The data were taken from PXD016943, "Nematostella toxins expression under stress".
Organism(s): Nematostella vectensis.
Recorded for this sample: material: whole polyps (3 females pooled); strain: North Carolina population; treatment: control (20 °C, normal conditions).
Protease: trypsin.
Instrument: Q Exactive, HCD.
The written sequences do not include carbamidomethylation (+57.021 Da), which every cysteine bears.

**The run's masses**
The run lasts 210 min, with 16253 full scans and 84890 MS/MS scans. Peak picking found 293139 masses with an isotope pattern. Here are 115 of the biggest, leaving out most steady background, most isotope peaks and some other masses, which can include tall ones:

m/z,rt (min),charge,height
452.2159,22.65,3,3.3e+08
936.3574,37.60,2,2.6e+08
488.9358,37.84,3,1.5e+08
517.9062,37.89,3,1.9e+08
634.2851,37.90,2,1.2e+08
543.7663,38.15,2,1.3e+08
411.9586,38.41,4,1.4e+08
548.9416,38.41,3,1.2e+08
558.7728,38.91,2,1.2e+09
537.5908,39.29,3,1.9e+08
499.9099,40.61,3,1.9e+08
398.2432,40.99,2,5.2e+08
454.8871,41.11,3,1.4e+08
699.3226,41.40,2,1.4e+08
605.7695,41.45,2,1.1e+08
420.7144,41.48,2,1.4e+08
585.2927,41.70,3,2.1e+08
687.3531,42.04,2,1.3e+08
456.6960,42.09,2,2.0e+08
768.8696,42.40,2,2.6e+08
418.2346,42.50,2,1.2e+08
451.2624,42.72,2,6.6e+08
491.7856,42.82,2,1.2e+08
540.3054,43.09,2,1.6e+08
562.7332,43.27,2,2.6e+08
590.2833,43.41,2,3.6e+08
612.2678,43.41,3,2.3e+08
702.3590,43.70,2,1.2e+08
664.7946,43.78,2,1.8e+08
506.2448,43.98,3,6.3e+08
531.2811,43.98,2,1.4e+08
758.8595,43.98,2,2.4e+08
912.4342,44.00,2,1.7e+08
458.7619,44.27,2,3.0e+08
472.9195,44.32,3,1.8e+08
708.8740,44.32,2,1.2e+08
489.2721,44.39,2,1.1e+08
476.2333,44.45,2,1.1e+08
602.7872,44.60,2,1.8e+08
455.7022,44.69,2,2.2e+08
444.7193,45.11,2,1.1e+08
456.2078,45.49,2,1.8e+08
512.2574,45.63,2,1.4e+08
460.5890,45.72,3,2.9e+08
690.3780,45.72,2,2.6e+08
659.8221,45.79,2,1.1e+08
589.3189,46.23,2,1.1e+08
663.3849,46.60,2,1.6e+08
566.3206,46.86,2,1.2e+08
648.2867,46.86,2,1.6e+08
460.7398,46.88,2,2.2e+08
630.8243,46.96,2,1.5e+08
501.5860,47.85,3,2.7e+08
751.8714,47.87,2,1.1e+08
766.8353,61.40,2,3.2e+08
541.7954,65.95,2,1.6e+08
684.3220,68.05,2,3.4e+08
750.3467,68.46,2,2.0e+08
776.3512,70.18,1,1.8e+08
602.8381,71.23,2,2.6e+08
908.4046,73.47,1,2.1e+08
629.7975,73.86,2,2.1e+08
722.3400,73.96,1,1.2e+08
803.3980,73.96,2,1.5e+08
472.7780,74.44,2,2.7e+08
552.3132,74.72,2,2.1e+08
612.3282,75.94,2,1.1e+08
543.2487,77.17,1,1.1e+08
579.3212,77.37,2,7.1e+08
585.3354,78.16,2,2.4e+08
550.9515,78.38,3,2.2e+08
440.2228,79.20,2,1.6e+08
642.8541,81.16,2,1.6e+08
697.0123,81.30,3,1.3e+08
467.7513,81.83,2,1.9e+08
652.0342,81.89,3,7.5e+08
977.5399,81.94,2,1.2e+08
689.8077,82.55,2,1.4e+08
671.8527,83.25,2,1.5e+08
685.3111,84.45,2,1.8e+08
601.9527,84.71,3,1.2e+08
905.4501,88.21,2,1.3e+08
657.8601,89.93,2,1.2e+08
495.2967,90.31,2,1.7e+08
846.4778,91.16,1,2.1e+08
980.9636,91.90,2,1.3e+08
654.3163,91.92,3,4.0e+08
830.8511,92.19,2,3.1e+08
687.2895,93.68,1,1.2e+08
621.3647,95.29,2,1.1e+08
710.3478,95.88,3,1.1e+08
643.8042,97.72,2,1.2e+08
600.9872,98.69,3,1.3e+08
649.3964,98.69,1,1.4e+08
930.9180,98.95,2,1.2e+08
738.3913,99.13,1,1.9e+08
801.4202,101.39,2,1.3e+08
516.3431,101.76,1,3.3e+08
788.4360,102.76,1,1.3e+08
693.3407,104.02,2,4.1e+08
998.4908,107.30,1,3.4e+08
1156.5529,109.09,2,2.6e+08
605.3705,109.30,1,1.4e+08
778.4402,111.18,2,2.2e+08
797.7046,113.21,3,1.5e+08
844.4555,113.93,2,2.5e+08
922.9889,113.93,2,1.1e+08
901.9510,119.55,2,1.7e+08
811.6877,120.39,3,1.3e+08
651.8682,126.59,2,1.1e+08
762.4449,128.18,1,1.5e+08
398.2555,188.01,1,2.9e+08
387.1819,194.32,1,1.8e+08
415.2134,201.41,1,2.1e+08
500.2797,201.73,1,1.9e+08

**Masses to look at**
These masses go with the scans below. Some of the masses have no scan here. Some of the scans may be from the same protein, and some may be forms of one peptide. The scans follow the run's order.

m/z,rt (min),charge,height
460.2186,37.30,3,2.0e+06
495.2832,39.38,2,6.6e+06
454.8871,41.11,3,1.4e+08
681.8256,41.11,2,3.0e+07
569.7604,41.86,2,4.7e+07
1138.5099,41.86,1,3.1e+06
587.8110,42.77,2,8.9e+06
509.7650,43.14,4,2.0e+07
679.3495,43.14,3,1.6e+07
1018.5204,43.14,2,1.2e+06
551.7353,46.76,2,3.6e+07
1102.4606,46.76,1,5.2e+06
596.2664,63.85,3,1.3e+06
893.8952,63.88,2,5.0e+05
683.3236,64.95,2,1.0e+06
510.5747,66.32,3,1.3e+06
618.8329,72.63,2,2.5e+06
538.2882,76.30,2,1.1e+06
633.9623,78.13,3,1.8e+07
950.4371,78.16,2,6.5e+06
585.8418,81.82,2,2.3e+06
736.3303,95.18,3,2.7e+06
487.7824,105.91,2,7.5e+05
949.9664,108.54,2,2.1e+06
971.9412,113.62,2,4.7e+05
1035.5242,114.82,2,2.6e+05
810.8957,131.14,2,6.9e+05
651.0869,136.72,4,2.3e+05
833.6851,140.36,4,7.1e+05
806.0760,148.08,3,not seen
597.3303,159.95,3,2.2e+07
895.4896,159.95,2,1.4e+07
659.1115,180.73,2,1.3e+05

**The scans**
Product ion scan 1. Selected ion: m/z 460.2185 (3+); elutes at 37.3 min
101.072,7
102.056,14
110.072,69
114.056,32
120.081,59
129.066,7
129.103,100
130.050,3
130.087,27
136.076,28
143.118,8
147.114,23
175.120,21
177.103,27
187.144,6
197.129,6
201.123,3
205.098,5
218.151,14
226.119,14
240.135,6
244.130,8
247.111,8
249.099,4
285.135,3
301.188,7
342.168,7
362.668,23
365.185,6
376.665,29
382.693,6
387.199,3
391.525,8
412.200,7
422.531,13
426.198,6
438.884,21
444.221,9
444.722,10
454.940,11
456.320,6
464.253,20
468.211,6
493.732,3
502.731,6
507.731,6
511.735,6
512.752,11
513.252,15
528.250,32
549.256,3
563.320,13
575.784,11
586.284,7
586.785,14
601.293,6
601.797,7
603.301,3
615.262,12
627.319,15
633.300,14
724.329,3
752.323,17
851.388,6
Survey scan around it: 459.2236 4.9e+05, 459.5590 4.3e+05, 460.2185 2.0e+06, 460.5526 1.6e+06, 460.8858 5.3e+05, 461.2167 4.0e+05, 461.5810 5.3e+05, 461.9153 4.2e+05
Assigned peaks: 102.056 imm E; 110.072 imm H; 114.056 b1; 129.103 y1-18; 130.087 y1-17; 136.076 imm Y; 147.114 y1; 201.123 y2-17; 218.151 y2; 244.130 int DK; 301.188 y3-64; 365.185 y3; 376.665 b6^2; 382.693 y6^2; 422.531 y10^3; 426.198 b7^2; 438.884 p-64^3; 464.253 y4-64; 468.211 b4-18; 502.731 y8-18^2; 507.731 b8^2; 511.735 y8^2; 528.250 y4; 563.320 y5-64; 575.784 y9^2; 615.262 b5; 627.319 y5; 633.300 y10^2; 724.329 a6; 752.323 b6; 851.388 b7
Putative IDs:
- (+42.01)-ADKEEHVYM(+15.99)AK	99%
From: 14-3-3 domain-containing protein (NEMVEDRAFT_v1g104509, A7S4S2)

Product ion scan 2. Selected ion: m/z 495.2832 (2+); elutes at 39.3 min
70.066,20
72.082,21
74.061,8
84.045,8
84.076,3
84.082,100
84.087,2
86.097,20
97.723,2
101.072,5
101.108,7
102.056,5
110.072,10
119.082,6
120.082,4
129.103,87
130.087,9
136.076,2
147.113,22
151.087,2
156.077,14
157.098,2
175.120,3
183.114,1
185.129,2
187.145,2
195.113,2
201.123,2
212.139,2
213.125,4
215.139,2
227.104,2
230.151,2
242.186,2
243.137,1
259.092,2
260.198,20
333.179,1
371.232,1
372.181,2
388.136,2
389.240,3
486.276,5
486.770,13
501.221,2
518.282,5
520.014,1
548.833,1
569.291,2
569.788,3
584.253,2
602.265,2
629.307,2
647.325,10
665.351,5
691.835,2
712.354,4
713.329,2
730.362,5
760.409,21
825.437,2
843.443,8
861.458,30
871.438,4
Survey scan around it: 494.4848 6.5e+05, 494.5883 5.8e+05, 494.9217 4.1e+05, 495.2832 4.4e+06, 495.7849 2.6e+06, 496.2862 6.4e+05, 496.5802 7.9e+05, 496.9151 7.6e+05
Assigned peaks: 74.061 imm T; 84.045 imm E-18; 84.082 imm K-17; 86.097 imm L/I; 101.108 a1; 102.056 imm E; 129.103 y1-18; 130.087 y1-17; 147.113 y1; 212.139 b2-18; 213.125 b2-17; 230.151 b2; 242.186 y2-18; 260.198 y2; 371.232 y3-18; 388.136 int EEE; 389.240 y3; 486.276 p-18^2; 486.770 p-17^2; 501.221 int IEEE; 518.282 y4; 647.325 y5; 712.354 b6-18; 713.329 b6-17; 730.362 b6; 760.409 y6; 825.437 b7-18; 843.443 b7; 861.458 y7
Putative IDs:
- KTIEEELK	99%
From: 14-3-3 domain-containing protein (NEMVEDRAFT_v1g104509, A7S4S2)

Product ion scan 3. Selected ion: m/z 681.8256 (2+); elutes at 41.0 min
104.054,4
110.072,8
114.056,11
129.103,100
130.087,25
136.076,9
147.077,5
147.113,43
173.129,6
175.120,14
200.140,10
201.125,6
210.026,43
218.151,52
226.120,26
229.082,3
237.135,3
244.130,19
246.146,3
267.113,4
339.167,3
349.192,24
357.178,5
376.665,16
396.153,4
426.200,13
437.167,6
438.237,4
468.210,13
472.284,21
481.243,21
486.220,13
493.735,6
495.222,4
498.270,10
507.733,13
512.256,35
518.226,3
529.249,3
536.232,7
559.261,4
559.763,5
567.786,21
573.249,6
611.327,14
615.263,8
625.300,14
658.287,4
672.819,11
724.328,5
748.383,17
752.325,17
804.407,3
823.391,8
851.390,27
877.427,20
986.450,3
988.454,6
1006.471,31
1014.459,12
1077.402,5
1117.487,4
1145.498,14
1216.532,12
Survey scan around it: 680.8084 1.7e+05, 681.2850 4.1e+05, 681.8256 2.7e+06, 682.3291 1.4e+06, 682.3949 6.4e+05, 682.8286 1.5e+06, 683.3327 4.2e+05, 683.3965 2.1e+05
Compared with scan 1, the neutral mass is about 16.00 Da lighter. Recurring here: that scan's b5, b6, b6^2, b7, b7^2, b8^2, y1 and y2. Moved by the same mass, divided by the ion's charge: scan 1's y3 to 349.192, y4 to 512.256, y5 to 611.327, y9^2 to 567.786, y10^2 to 625.300.
Assigned peaks: 104.054 imm M; 110.072 imm H; 114.056 b1; 129.103 y1-18; 130.087 y1-17; 136.076 imm Y; 147.113 y1; 200.140 y2-18; 201.125 y2-17; 218.151 y2; 229.082 b2; 237.135 int HV; 244.130 int DK; 339.167 b3-18; 349.192 y3; 357.178 b3; 376.665 b6^2; 396.153 int EEH; 426.200 b7^2; 468.210 b4-18; 486.220 b4; 495.222 int EEHV; 507.733 b8^2; 512.256 y4; 567.786 y9^2; 573.249 b9^2; 611.327 y5; 615.263 b5; 625.300 y10^2; 672.819 p-18^2; 724.328 a6; 748.383 y6; 752.325 b6; 851.390 b7; 877.427 y7; 988.454 y8-18; 1006.471 y8; 1014.459 b8; 1145.498 b9; 1216.532 b10
Putative IDs:
- (+42.01)-ADKEEHVYMAK	99%
From: 14-3-3 domain-containing protein (NEMVEDRAFT_v1g104509, A7S4S2)

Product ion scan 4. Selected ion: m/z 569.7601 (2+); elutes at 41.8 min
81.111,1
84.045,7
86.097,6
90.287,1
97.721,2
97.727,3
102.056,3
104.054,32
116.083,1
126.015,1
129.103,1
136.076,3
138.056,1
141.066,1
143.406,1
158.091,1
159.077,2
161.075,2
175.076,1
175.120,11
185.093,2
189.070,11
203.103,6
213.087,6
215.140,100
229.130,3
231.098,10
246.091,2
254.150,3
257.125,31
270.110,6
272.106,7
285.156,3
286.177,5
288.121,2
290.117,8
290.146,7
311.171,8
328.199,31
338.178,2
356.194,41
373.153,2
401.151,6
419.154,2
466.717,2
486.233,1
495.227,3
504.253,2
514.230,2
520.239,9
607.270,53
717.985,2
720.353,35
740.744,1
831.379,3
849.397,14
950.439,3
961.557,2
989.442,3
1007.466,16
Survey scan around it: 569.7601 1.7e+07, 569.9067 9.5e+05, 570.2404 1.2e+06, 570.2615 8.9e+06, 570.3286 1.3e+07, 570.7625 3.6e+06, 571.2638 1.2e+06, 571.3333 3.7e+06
Assigned peaks: 84.045 imm E-18; 86.097 imm L/I; 102.056 imm E; 104.054 imm M; 141.066 int GT-18; 158.091 y1-17; 159.077 int GT; 161.075 a2; 175.120 y1; 189.070 b2; 203.103 int TE-28; 213.087 int TE-18; 231.098 int TE; 270.110 int GTE-18; 272.106 b3-18; 288.121 int GTE; 290.117 b3; 290.146 y2; 401.151 b4-18; 466.717 y8-18^2; 495.227 y9-18^2; 514.230 b5-18; 520.239 y4; 607.270 y5; 720.353 y6; 831.379 y7-18; 849.397 y7; 950.439 y8; 1007.466 y9
Putative IDs:
- MGTELSTEDR	99%
From: 14-3-3 domain-containing protein (NEMVEDRAFT_v1g104509, A7S4S2)

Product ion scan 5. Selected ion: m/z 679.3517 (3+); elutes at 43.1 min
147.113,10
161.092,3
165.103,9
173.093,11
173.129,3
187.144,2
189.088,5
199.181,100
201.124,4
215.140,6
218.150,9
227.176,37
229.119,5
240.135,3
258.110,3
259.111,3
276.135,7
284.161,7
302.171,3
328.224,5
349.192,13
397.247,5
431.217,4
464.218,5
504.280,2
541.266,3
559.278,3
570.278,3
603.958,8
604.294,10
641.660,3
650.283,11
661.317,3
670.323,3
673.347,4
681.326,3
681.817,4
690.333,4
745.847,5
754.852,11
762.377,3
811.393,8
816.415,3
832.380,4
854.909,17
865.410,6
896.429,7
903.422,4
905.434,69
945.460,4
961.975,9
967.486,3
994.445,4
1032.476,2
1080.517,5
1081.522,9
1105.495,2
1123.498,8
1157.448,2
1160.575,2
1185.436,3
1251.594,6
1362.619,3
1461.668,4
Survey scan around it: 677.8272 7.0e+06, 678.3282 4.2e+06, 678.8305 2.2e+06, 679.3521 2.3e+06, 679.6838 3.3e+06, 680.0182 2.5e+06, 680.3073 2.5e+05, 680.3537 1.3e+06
Assigned peaks: 147.113 y1; 161.092 int TS-28; 187.144 int IT-28; 189.088 int TS; 199.181 a2; 201.124 y2-17; 215.140 int IT; 218.150 y2; 227.176 b2; 258.110 int EQ; 284.161 int ITS-18; 302.171 int ITS; 328.224 b3; 349.192 y3; 397.247 b4-18; 431.217 int TSIE; 464.218 y4; 570.278 y15^3; 603.958 y16^3; 604.294 y16^3 13C; 650.283 y6; 673.347 p-18^3; 681.326 y12-18^2; 681.817 y12-17^2; 690.333 y12^2; 745.847 y13-18^2; 754.852 y13^2; 811.393 y14^2; 854.909 y15^2; 865.410 y8; 896.429 y16-18^2; 905.434 y16^2; 945.460 b17^2; 961.975 y17^2; 994.445 y9; 1105.495 y10-18; 1123.498 y10; 1251.594 y11; 1362.619 y12-17
Putative IDs:
- IITSIEQKEESKGEDMAK	99%
From: 14-3-3 domain-containing protein (NEMVEDRAFT_v1g104509, A7S4S2)

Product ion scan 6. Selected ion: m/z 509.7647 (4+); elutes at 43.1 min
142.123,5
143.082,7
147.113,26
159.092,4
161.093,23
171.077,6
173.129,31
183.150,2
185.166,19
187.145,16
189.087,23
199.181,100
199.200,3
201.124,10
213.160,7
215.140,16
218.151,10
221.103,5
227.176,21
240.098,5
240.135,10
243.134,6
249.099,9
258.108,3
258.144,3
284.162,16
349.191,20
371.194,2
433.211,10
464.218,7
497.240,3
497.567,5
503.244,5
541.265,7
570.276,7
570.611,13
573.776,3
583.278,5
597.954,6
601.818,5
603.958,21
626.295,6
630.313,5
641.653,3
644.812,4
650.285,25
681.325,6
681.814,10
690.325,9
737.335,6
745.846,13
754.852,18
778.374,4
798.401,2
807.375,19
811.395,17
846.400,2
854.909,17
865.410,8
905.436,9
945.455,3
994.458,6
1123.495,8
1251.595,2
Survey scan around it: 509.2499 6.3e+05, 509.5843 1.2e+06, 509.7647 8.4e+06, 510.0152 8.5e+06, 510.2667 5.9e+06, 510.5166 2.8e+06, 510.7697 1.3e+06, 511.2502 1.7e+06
Same neutral mass as scan 5, at another charge and at about the same time. The peaks in common include scan 5's y11, y12^2, y13^2, y14^2, y15^2, y15^3, y16^2 and y16^3.
Assigned peaks: 147.113 y1; 161.093 int TS-28; 171.077 int TS-18; 187.145 int IT-28; 189.087 int TS; 199.181 a2; 201.124 y2-17; 215.140 int IT; 218.151 y2; 227.176 b2; 240.098 int EQ-18; 240.135 int KE-18; 243.134 int IE; 258.108 int EQ; 258.144 int KE; 349.191 y3; 371.194 int IEQ; 433.211 y8^2; 464.218 y4; 541.265 y14^3; 570.276 y15^3; 570.611 y15^3 13C; 603.958 y16^3; 626.295 y11^2; 641.653 y17^3; 650.285 y6; 681.325 y12-18^2; 681.814 y12-17^2; 690.325 y12^2; 745.846 y13-18^2; 754.852 y13^2; 778.374 y7; 811.395 y14^2; 846.400 y15-17^2; 854.909 y15^2; 865.410 y8; 905.436 y16^2; 945.455 b17^2; 994.458 y9; 1123.495 y10; 1251.595 y11
Putative IDs:
- IITSIEQKEESKGEDMAK	99%
From: 14-3-3 domain-containing protein (NEMVEDRAFT_v1g104509, A7S4S2)

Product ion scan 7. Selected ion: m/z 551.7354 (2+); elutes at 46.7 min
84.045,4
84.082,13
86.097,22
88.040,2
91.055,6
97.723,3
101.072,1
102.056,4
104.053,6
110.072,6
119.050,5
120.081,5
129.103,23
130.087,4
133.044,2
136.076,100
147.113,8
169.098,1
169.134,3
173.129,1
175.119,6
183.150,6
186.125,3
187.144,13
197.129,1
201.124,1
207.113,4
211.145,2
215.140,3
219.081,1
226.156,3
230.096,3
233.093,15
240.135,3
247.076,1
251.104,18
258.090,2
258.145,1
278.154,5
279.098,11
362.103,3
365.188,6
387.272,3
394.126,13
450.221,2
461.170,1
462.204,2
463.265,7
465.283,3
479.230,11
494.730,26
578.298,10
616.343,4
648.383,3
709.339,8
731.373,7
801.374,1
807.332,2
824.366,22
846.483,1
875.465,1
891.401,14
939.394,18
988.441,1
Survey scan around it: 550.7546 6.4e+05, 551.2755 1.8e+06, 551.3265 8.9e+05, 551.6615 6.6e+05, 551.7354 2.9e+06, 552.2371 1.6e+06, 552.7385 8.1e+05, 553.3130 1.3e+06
Assigned peaks: 84.082 imm K-17; 88.040 imm D; 104.053 imm M; 129.103 y1-18; 130.087 y1-17; 136.076 imm Y; 147.113 y1; 219.081 int SM; 247.076 int DM; 251.104 a2; 278.154 y2; 279.098 b2; 362.103 int DDM; 365.188 y3; 394.126 b3; 461.170 int DDMV; 462.204 y4-17; 479.230 y4; 578.298 y5; 709.339 y6; 807.332 y7-17; 824.366 y7; 939.394 y8
Putative IDs:
- YDDMVNSMK	99%
From: 14-3-3 domain-containing protein (NEMVEDRAFT_v1g104509, A7S4S2)

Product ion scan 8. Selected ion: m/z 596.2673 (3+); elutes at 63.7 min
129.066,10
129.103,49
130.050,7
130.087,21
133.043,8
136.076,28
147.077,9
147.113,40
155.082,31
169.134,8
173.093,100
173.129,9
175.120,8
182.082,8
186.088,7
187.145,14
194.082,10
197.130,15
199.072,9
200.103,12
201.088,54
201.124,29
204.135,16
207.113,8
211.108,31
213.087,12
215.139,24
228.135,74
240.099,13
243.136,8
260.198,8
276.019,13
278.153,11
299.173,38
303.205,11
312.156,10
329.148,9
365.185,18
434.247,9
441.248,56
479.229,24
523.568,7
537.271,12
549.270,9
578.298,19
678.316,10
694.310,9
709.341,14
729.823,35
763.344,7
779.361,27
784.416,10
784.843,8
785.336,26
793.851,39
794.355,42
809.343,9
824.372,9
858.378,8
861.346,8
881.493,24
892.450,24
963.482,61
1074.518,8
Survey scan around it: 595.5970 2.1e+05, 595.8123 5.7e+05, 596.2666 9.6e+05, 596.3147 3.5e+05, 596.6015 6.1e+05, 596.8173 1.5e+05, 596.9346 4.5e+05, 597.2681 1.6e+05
Against scan 7, this peptide measures about 684.32 Da heavier. Recurring here: scan 7's y1, y2, y3, y4, y5, y6 and y7.
Assigned peaks: 129.103 y1-18; 130.087 y1-17; 136.076 imm Y; 147.113 y1; 173.093 a2; 201.088 b2; 278.153 y2; 329.148 b3; 365.185 y3; 479.229 y4; 578.298 y5; 694.310 y11^2; 709.341 y6; 729.823 y12^2; 784.843 y13-18^2; 785.336 y13-17^2; 793.851 y13^2; 794.355 y13^2 13C; 824.372 y7; 858.378 y14^2
Putative IDs:
- AEQAERYDDMVNSMK	99%
From: 14-3-3 domain-containing protein (NEMVEDRAFT_v1g104509, A7S4S2)

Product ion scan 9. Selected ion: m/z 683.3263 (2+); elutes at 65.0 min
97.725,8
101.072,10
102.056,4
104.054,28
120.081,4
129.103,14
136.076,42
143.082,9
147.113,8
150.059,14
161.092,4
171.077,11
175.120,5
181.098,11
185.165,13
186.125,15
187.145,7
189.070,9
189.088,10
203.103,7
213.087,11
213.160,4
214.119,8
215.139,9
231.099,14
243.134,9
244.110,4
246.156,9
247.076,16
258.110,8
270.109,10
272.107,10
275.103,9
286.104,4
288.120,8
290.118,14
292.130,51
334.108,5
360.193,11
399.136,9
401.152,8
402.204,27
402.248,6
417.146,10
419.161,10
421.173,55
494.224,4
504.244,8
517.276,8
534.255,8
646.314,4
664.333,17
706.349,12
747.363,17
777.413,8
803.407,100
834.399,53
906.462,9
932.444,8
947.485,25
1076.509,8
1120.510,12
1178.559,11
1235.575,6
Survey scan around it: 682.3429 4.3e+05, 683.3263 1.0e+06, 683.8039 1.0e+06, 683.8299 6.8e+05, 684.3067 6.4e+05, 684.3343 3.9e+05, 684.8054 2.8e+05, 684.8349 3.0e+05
Against scan 4, this peptide measures about 227.13 Da heavier. The peaks in common include that scan's b2 and b3. Shifted by that mass: scan 4's y1 to 402.248 (y3 here), y2 to 517.276 (y4 here), y4 to 747.363 (y6 here), y5 to 834.399 (y7 here), y6 to 947.485 (y8 here).
Assigned peaks: 102.056 imm E; 104.054 imm M; 189.070 b2; 270.109 int GTE-18; 272.107 b3-18; 288.120 int GTE; 290.118 b3; 401.152 b4-18; 402.248 y3; 419.161 b4; 517.276 y4; 646.314 y5; 747.363 y6; 834.399 y7; 947.485 y8; 1120.510 b10
Putative IDs:
- MGTELSTEDRNL	99%
From: 14-3-3 domain-containing protein (NEMVEDRAFT_v1g104509, A7S4S2)

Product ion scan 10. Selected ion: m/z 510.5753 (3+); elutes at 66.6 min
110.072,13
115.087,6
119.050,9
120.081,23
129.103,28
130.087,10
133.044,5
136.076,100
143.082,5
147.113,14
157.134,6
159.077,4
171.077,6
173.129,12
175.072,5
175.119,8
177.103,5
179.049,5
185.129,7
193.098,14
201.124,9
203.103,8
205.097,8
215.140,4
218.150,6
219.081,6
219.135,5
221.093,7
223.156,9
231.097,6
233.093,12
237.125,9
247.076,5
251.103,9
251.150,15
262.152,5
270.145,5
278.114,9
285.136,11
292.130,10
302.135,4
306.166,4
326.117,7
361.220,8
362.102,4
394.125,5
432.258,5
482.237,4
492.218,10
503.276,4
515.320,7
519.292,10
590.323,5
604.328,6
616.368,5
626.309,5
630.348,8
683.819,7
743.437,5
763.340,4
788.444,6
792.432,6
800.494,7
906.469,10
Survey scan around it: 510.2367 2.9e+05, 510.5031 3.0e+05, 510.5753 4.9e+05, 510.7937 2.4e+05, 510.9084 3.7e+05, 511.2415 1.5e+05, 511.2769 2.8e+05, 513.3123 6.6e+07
Relative to scan 7, this peptide measures about 427.25 Da heavier. The peaks in common include scan 7's b3 and y1. Moved by the same mass: scan 7's y3 to 792.432 (y7 here), y4 to 906.469 (y8 here).
Assigned peaks: 129.103 y1-18; 130.087 y1-17; 136.076 imm Y; 147.113 y1; 201.124 y2-17; 218.150 y2; 251.103 a2; 362.102 int DDM; 394.125 b3; 503.276 y9^2; 626.309 y11^2; 683.819 y12^2; 792.432 y7; 906.469 y8
Putative IDs:
- YDDMVNSMKEVAK	99%
From: 14-3-3 domain-containing protein (NEMVEDRAFT_v1g104509, A7S4S2)

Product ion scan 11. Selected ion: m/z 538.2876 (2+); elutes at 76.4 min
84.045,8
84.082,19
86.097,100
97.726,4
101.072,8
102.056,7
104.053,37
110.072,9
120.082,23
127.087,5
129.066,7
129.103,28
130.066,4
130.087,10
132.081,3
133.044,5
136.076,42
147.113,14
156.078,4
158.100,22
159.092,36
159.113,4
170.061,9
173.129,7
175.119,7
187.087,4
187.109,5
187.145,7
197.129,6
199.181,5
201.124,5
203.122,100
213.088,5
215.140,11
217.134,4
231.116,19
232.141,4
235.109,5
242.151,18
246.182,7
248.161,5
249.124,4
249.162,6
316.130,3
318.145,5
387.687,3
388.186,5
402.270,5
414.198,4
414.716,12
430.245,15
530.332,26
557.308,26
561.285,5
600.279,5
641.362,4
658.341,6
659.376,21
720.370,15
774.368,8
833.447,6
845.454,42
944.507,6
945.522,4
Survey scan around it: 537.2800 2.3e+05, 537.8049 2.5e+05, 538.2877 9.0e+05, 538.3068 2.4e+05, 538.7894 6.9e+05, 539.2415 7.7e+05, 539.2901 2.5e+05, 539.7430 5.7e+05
Assigned peaks: 84.045 imm E-18; 84.082 imm K-17; 102.056 imm E; 104.053 imm M; 129.103 y1-18; 130.087 y1-17; 147.113 y1; 159.092 imm W; 203.122 a2; 231.116 b2; 246.182 y2; 402.270 y4; 414.716 y8-17^2; 530.332 y6; 641.362 y7-18; 659.376 y7; 845.454 y8
Putative IDs:
- MVWEGAGVVK	99%
From: nucleoside-diphosphate kinase (NEMVEDRAFT_v1g115087, A7SE67)

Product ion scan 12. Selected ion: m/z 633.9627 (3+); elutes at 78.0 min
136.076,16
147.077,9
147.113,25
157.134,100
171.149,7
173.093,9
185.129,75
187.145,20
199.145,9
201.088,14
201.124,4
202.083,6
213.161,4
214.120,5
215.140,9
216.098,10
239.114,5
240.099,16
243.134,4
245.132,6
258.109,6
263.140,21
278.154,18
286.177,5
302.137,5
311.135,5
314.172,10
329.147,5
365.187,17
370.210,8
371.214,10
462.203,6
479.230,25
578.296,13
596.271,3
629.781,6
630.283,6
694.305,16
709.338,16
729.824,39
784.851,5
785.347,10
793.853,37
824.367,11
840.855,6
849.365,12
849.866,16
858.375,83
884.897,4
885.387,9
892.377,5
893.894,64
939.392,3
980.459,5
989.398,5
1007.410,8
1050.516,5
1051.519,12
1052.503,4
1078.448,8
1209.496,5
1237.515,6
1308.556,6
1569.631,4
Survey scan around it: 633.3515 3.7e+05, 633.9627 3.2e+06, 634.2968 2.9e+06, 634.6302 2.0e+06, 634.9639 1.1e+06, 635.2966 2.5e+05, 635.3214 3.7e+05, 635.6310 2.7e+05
Compared with scan 8, the neutral mass is about 113.09 Da heavier. The peaks in common include that scan's y4, y5, y6, y7, y11^2, y12^2, y13^2 and y14^2. Moved by the same mass: that scan's b2 to 314.172 (b3 here).
Assigned peaks: 136.076 imm Y; 147.113 y1; 157.134 a2; 173.093 int AE-28; 185.129 b2; 201.088 int AE; 202.083 int NS; 214.120 int VN; 240.099 int EQ-18; 258.109 int EQ; 278.154 y2; 286.177 a3; 311.135 int AEQ-18; 314.172 b3; 329.147 int AEQ; 365.187 y3; 462.203 y4-17; 479.230 y4; 578.296 y5; 596.271 b10^2; 629.781 y10^2; 630.283 y10^2 13C; 694.305 y11^2; 709.338 y6; 729.824 y12^2; 784.851 y13-18^2; 785.347 y13-17^2; 793.853 y13^2; 824.367 y7; 849.365 y14-18^2; 849.866 y14-17^2; 858.375 y14^2; 885.387 y15-17^2; 893.894 y15^2; 939.392 y8
Putative IDs:
- LAEQAERYDDMVNSMK	99%
From: 14-3-3 domain-containing protein (NEMVEDRAFT_v1g104509, A7S4S2)

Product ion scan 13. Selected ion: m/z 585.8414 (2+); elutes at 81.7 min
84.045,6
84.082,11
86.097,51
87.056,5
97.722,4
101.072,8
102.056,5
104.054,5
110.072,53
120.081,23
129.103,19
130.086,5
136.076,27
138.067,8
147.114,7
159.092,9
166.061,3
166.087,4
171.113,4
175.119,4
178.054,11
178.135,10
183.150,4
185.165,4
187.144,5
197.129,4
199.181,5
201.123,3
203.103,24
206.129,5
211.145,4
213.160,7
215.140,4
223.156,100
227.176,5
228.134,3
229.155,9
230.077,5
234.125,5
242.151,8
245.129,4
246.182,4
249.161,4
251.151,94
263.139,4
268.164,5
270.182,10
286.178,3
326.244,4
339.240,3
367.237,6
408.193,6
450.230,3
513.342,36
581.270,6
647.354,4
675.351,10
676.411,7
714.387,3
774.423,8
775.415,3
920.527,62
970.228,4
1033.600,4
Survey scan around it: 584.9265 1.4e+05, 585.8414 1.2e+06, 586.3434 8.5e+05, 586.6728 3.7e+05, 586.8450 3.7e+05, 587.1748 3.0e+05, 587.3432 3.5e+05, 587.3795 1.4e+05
Assigned peaks: 84.082 imm K-17; 86.097 imm L/I; 110.072 imm H; 120.081 imm F; 129.103 y1-18; 130.086 y1-17; 136.076 imm Y; 147.114 y1; 171.113 int GL; 183.150 int LP-28; 185.165 int LV-28; 211.145 int LP; 213.160 int LV; 223.156 a2; 229.155 y2-17; 245.129 int PF; 246.182 y2; 251.151 b2; 268.164 int PGL; 270.182 int GLV; 367.237 int PGLV; 408.193 int PFY; 513.342 y5; 675.351 int PFYPGL; 676.411 y6; 920.527 y8; 1033.600 y9
Putative IDs:
- HLPFYPGLVK	99%
From: nucleoside-diphosphate kinase (NEMVEDRAFT_v1g115087, A7SE67)

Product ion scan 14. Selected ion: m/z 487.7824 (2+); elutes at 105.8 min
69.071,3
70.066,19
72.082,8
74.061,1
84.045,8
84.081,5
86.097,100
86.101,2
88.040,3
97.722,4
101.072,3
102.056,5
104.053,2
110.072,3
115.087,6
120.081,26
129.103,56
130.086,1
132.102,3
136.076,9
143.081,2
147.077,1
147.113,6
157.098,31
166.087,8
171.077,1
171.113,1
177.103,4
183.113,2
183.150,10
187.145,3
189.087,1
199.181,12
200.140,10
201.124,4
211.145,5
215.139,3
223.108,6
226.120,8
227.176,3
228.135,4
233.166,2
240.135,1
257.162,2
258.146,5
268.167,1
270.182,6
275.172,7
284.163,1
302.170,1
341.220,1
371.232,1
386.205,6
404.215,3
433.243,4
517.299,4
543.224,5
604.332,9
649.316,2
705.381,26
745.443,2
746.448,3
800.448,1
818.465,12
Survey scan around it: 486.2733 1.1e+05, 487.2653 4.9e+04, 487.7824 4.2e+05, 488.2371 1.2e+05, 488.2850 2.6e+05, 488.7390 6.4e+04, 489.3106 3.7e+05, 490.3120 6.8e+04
Assigned peaks: 74.061 imm T; 84.045 imm E-18; 84.081 imm K-17; 86.097 imm L/I; 101.072 imm Q; 102.056 imm E; 129.103 a1; 130.086 y1-17; 147.113 y1; 157.098 b1; 171.077 int TS-18; 183.113 int SI-18; 187.145 int IT-28; 189.087 int TS; 201.124 int SI; 215.139 int IT; 257.162 y2-18; 258.146 y2-17; 270.182 b2; 275.172 y2; 284.163 int ITS-18; 302.170 int ITS; 371.232 b3; 386.205 y3-18; 404.215 y3; 517.299 y4; 604.332 y5; 705.381 y6; 800.448 y7-18; 818.465 y7
Putative IDs:
- (+43.01)-IITSIEQK	90%
From: 14-3-3 domain-containing protein (NEMVEDRAFT_v1g104509, A7S4S2)

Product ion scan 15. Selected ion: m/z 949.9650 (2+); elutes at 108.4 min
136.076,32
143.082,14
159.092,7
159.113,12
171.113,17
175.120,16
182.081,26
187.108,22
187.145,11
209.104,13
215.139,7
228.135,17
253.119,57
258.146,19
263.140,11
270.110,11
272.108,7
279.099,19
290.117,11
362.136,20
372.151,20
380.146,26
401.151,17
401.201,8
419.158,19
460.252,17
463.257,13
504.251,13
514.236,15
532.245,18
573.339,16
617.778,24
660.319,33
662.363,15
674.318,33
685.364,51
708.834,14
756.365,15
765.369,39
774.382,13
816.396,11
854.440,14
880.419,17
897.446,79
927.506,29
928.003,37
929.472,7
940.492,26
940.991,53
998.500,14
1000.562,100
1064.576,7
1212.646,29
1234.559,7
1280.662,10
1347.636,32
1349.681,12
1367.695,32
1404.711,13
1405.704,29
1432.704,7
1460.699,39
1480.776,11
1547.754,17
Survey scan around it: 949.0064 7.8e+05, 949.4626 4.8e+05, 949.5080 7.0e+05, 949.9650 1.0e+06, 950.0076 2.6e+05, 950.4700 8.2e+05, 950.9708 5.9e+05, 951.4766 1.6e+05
Relative to scan 9, the neutral mass is about 533.28 Da heavier. Shared peaks include that scan's b3 and b4. Shifted by that mass: scan 9's y6 to 1280.662 (y11 here), y7 to 1367.695 (y12 here), y8 to 1480.776 (y13 here).
Assigned peaks: 136.076 imm Y; 182.081 y1; 253.119 y2; 258.146 int SVA; 272.108 b3-18; 290.117 b3; 401.151 b4-18; 419.158 b4; 504.251 a5; 514.236 b5-18; 532.245 b5; 617.778 b11^2; 674.318 b12^2; 765.369 b14-18^2; 774.382 b14^2; 1234.559 b11; 1280.662 y11; 1347.636 b12; 1349.681 y12-18; 1367.695 y12; 1460.699 b13; 1480.776 y13; 1547.754 b14
Putative IDs:
- MGTELSTEDRNLLSVAY	98%
From: 14-3-3 domain-containing protein (NEMVEDRAFT_v1g104509, A7S4S2)

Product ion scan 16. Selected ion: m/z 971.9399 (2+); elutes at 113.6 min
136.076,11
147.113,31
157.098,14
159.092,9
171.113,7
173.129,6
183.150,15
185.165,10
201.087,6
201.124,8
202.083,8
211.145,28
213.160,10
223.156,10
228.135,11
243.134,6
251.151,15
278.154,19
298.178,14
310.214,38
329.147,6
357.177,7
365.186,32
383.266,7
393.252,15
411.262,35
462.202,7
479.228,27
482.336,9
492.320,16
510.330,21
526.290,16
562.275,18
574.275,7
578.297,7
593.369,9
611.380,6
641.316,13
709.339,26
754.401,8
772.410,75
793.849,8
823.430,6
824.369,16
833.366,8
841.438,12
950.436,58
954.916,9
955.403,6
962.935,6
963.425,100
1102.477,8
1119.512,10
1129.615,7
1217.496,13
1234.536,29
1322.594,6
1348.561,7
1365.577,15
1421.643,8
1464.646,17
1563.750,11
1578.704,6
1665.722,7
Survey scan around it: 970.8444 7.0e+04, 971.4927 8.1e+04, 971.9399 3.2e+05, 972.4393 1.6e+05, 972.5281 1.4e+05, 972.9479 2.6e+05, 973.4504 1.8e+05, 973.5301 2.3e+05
Against scan 12, this peptide measures about 43.00 Da heavier. Recurring here: that scan's y1, y2, y3, y4, y5, y6, y7 and y13^2. Moved by the same mass: scan 12's b2 to 228.135, b3 to 357.177.
Assigned peaks: 136.076 imm Y; 147.113 y1; 157.098 b1; 201.087 int AE; 202.083 int NS; 228.135 b2; 278.154 y2; 329.147 int AEQ; 357.177 b3; 365.186 y3; 462.202 y4-17; 479.228 y4; 578.297 y5; 709.339 y6; 793.849 y13^2; 824.369 y7; 833.366 b14^2; 962.935 p-18^2; 963.425 p-17^2; 1102.477 b9-17; 1119.512 b9; 1234.536 b10; 1348.561 b11-17; 1365.577 b11; 1464.646 b12; 1665.722 b14
Putative IDs:
- (+43.01)-LAEQAERYDDMVNSMK	85%
From: 14-3-3 domain-containing protein (NEMVEDRAFT_v1g104509, A7S4S2)

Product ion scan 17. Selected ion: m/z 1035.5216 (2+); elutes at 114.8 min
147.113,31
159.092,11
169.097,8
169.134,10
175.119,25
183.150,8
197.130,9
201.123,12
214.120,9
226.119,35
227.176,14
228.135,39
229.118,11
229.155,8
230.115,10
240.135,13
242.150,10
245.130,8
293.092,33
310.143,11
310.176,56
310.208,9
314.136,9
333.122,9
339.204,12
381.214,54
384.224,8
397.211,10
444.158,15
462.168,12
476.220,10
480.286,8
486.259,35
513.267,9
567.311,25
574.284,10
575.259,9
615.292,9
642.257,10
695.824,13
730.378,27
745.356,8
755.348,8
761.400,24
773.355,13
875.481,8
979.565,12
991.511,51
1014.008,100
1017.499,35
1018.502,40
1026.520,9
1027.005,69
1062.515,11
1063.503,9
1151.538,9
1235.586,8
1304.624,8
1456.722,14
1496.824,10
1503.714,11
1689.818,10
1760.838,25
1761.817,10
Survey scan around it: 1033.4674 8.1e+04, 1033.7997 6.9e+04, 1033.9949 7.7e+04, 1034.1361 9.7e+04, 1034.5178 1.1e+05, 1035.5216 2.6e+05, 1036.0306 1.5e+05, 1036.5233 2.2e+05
Assigned peaks: 147.113 y1; 310.176 y2; 333.122 b3; 381.214 y3; 444.158 b4-18; 462.168 b4; 480.286 y4; 567.311 y5; 575.259 b5; 695.824 b12^2; 1026.520 p-18^2; 1027.005 p-17^2; 1503.714 b13; 1689.818 b15; 1760.838 b16
Putative IDs:
- (+43.01)-MGTELSTEDRNLLSVAYK	80%
From: 14-3-3 domain-containing protein (NEMVEDRAFT_v1g104509, A7S4S2), if the peptide is right

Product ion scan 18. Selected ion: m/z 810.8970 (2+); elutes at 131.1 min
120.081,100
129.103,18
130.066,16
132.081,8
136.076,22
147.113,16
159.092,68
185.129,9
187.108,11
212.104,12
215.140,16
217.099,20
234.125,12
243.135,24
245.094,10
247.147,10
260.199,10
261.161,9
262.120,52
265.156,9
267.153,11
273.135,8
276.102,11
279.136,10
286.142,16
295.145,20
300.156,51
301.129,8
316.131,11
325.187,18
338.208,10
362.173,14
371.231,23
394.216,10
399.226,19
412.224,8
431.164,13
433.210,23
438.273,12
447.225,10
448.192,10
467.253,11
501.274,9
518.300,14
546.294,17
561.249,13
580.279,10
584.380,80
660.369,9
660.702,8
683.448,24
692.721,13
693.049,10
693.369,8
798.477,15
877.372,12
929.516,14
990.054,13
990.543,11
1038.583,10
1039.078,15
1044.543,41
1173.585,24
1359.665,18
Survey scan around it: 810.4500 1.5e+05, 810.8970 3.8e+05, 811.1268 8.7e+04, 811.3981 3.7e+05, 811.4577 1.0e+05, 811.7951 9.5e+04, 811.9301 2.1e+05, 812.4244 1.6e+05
Assigned peaks: 120.081 imm F; 129.103 y1-18; 147.113 y1; 159.092 imm W; 212.104 int PN; 234.125 a2; 245.094 b2-17; 260.199 y2; 262.120 b2; 273.135 int NW-28; 301.129 int NW; 316.131 int WE; 325.187 int PNL; 438.273 int PNLL; 584.380 y5; 683.448 y6; 798.477 y7; 929.516 y8; 1044.543 y9; 1173.585 y10; 1359.665 y11
Putative IDs:
- FNWEDMDVPNLLK	99%
From: Lipoxygenase domain-containing protein (NEMVEDRAFT_v1g145353, A7T4A3)

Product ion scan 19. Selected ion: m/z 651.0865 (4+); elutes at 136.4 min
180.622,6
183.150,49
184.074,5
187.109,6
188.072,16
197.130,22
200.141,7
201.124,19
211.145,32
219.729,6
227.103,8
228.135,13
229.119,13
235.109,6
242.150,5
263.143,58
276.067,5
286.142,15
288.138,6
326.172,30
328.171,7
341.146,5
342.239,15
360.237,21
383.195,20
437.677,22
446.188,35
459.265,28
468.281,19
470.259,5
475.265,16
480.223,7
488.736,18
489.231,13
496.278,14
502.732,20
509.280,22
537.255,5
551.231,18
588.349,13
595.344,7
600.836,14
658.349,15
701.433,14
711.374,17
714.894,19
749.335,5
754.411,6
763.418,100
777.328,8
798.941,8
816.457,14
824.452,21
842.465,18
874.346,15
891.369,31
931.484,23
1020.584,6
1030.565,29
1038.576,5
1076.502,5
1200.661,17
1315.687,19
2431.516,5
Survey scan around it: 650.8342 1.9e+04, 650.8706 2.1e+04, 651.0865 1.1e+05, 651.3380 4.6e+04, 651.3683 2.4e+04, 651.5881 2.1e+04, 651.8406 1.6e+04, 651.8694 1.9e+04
Assigned peaks: 180.622 y3^2; 183.150 int PL-28; 187.109 y2-17; 200.141 int NL-28; 201.124 int LD-28; 211.145 int PL; 227.103 int PE; 228.135 int NL; 229.119 int LD; 276.067 b2; 286.142 int LDG; 326.172 int PLD; 341.146 int PEN; 360.237 y3; 383.195 int PLDG; 437.677 b7-17^2; 446.188 b7^2; 475.265 y4; 496.278 int PLDGL; 502.732 b8^2; 509.280 y14^3; 551.231 b4; 588.349 y5; 595.344 int PLDGLV; 600.836 y11^2; 658.349 y12^2; 701.433 y6; 714.894 y13^2; 749.335 a6; 754.411 y14-18^2; 763.418 y14^2; 777.328 b6; 798.941 y15^2; 816.457 y7; 874.346 b7-17; 891.369 b7; 931.484 y8; 1030.565 y9; 1200.661 y11; 1315.687 y12
Putative IDs:
- CDKFPENLAPLDGLVDDLLDRGK as its M+1 isotope	99%
From: Lipoxygenase domain-containing protein (NEMVEDRAFT_v1g145353, A7T4A3)

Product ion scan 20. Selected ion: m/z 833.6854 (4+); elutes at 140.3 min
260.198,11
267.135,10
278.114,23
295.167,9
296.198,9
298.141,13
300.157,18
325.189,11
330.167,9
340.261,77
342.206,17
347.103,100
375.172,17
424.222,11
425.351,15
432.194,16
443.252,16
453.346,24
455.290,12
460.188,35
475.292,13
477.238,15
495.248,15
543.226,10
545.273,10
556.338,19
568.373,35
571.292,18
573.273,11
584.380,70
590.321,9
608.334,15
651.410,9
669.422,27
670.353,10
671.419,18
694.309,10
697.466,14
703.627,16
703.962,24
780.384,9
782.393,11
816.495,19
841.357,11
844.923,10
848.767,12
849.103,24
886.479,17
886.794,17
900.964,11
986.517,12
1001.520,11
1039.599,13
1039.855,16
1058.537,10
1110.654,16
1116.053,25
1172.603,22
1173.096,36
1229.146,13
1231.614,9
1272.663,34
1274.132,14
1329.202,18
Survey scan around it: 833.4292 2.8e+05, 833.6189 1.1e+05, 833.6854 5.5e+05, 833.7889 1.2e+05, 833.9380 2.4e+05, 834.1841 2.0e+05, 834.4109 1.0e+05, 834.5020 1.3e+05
Assigned peaks: 300.157 int GEI; 342.206 int LLD; 347.103 int CGE; 375.172 b3; 424.222 y3; 432.194 b4; 443.252 y7^2; 460.188 int ICGE; 543.226 b5-18; 571.292 y4; 670.353 y5; 780.384 y13^2; 848.767 y22^3; 849.103 y22^3 13C; 886.479 b16^2; 900.964 y15^2; 1058.537 y18^2; 1116.053 y19^2; 1172.603 y20^2; 1173.096 y20^2 13C; 1229.146 y21^2; 1272.663 y22^2; 1329.202 y23^2
Putative IDs:
- TICGEILSLLDDSLIKNSQSEESKVFYNK as its M+1 isotope	99%
From: 14-3-3 domain-containing protein (NEMVEDRAFT_v1g104509, A7S4S2)

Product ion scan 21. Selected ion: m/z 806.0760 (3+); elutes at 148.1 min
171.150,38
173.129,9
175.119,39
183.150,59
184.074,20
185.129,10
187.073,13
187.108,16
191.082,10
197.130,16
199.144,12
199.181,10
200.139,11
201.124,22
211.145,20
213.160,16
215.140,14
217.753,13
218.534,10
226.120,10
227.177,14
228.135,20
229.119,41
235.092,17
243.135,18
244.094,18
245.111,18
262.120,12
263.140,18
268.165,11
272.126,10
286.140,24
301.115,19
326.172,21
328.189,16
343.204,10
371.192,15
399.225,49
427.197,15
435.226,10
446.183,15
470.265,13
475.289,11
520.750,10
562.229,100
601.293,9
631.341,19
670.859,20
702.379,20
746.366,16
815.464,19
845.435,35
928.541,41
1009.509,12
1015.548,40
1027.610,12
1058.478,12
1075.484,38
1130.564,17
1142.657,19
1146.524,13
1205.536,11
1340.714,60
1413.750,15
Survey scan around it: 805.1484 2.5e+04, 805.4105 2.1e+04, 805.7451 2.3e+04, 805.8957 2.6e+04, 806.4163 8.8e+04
Assigned peaks: 175.119 y1; 286.140 int LDG; 326.172 int PLD; 328.189 int LVD; 399.225 int LDGL; 446.183 b7^2; 631.341 y5; 670.859 y12^2; 746.366 y6; 845.435 y7; 1015.548 y9; 1058.478 b9-17; 1075.484 b9; 1130.564 y10; 1340.714 y12
Putative IDs:
- CDKFPENLAPLDGLVDDLLDR as its M+1 isotope	90%
From: Lipoxygenase domain-containing protein (NEMVEDRAFT_v1g145353, A7T4A3)

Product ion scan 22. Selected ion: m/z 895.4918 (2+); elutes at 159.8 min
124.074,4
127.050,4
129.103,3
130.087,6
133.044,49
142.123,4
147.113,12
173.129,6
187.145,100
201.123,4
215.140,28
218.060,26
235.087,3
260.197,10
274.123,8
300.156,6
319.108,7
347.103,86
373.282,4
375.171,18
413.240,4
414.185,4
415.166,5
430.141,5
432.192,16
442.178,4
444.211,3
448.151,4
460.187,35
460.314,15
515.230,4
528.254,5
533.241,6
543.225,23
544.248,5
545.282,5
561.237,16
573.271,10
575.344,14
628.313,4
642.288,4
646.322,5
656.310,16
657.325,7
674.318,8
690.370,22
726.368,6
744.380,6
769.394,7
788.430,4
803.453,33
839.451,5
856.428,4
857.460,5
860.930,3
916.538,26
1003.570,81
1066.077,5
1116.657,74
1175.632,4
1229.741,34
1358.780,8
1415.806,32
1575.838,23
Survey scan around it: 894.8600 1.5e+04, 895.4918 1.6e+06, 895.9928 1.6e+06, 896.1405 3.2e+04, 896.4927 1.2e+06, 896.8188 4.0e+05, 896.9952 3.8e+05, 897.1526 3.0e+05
Assigned peaks: 129.103 y1-18; 130.087 y1-17; 133.044 imm C(cam); 147.113 y1; 173.129 int LS-28; 187.145 a2; 201.123 int LS; 215.140 b2; 218.060 int CG; 260.197 y2; 274.123 int IC; 300.156 int GEI; 347.103 int CGE; 373.282 y3; 375.171 b3; 413.240 int GEIL; 414.185 b4-18; 432.192 b4; 460.187 int ICGE; 460.314 y4; 533.241 a5; 543.225 b5-18; 561.237 b5; 575.344 y5; 646.322 a6; 656.310 b6-18; 674.318 b6; 690.370 y6; 769.394 b7-18; 803.453 y7; 856.428 b8-18; 916.538 y8; 1003.570 y9; 1116.657 y10; 1229.741 y11; 1358.780 y12; 1415.806 y13; 1575.838 y14
Putative IDs:
- TICGEILSLLDDSLIK	99%
From: 14-3-3 domain-containing protein (NEMVEDRAFT_v1g104509, A7S4S2)

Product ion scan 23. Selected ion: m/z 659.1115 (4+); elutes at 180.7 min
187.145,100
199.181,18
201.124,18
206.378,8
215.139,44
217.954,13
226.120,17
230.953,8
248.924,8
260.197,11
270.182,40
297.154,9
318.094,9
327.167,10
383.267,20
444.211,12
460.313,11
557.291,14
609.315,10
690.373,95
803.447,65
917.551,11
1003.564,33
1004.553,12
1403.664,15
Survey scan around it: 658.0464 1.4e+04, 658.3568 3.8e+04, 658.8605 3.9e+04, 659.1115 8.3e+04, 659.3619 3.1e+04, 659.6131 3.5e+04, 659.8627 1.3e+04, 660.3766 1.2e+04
Assigned peaks: 187.145 y3^2; 201.124 int LS; 215.139 b2; 260.197 y2; 318.094 int DDS; 460.313 y4; 609.315 b10^2; 690.373 y6; 803.447 y7; 1003.564 y9; 1403.664 b12
Putative IDs:
- TIEEELKTICGEILSLLDDSLIK as its M+1 isotope	90%
From: 14-3-3 domain-containing protein (NEMVEDRAFT_v1g104509, A7S4S2)

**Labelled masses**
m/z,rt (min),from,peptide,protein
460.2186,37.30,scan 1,(+42.01)-ADKEEHVYM(+15.99)AK,14-3-3 domain-containing protein (A7S4S2)
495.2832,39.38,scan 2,KTIEEELK,14-3-3 domain-containing protein (A7S4S2)
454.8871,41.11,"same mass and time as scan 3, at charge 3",(+42.01)-ADKEEHVYMAK,14-3-3 domain-containing protein (A7S4S2)
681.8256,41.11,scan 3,(+42.01)-ADKEEHVYMAK,14-3-3 domain-containing protein (A7S4S2)
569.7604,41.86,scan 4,MGTELSTEDR,14-3-3 domain-containing protein (A7S4S2)
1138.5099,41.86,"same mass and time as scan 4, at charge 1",MGTELSTEDR,14-3-3 domain-containing protein (A7S4S2)
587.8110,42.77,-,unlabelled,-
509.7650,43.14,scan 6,IITSIEQKEESKGEDMAK,14-3-3 domain-containing protein (A7S4S2)
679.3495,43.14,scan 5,IITSIEQKEESKGEDMAK,14-3-3 domain-containing protein (A7S4S2)
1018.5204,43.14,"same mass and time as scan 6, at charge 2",IITSIEQKEESKGEDMAK,14-3-3 domain-containing protein (A7S4S2)
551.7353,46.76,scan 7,YDDMVNSMK,14-3-3 domain-containing protein (A7S4S2)
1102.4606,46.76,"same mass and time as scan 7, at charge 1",YDDMVNSMK,14-3-3 domain-containing protein (A7S4S2)
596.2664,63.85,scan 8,AEQAERYDDMVNSMK,14-3-3 domain-containing protein (A7S4S2)
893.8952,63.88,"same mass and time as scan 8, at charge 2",AEQAERYDDMVNSMK,14-3-3 domain-containing protein (A7S4S2)
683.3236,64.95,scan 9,MGTELSTEDRNL,14-3-3 domain-containing protein (A7S4S2)
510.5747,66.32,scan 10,YDDMVNSMKEVAK,14-3-3 domain-containing protein (A7S4S2)
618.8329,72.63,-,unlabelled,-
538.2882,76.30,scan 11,MVWEGAGVVK,nucleoside-diphosphate kinase (A7SE67)
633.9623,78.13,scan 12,LAEQAERYDDMVNSMK,14-3-3 domain-containing protein (A7S4S2)
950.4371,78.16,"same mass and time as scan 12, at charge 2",LAEQAERYDDMVNSMK,14-3-3 domain-containing protein (A7S4S2)
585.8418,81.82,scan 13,HLPFYPGLVK,nucleoside-diphosphate kinase (A7SE67)
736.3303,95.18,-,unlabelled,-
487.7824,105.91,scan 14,(+43.01)-IITSIEQK,14-3-3 domain-containing protein (A7S4S2)
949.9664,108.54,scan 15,MGTELSTEDRNLLSVAY,14-3-3 domain-containing protein (A7S4S2)
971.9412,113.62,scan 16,(+43.01)-LAEQAERYDDMVNSMK,14-3-3 domain-containing protein (A7S4S2)
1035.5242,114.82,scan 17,(+43.01)-MGTELSTEDRNLLSVAYK (uncertain),"14-3-3 domain-containing protein (A7S4S2), if the peptide is right"
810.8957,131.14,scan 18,FNWEDMDVPNLLK,Lipoxygenase domain-containing protein (A7T4A3)
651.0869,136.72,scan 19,CDKFPENLAPLDGLVDDLLDRGK as its M+1 isotope,Lipoxygenase domain-containing protein (A7T4A3)
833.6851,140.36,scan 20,TICGEILSLLDDSLIKNSQSEESKVFYNK as its M+1 isotope,14-3-3 domain-containing protein (A7S4S2)
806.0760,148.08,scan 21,CDKFPENLAPLDGLVDDLLDR as its M+1 isotope,Lipoxygenase domain-containing protein (A7T4A3)
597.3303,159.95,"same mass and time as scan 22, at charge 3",TICGEILSLLDDSLIK,14-3-3 domain-containing protein (A7S4S2)
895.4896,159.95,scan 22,TICGEILSLLDDSLIK,14-3-3 domain-containing protein (A7S4S2)
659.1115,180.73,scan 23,TIEEELKTICGEILSLLDDSLIK as its M+1 isotope,14-3-3 domain-containing protein (A7S4S2)

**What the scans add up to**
- Scans 1, 2, 3, 4, 5, 6, 7, 8, 9, 10, 12, 14, 15, 16, 20, 22 and 23: 14 peptides of 14-3-3 domain-containing protein (NEMVEDRAFT_v1g104509, A7S4S2). These scans cover residues 2-49, 62-79 and 88-124 of its 242 residues. Scan 17 may belong here too.
- Scans 11 and 13: 2 peptides of nucleoside-diphosphate kinase (NEMVEDRAFT_v1g115087, A7SE67). These scans cover residues 69-78 and 88-97 of its 165 residues.
- Scans 18, 19 and 21: 3 peptides of Lipoxygenase domain-containing protein (NEMVEDRAFT_v1g145353, A7T4A3). These scans cover residues 23-45 and 221-233 of its 454 residues.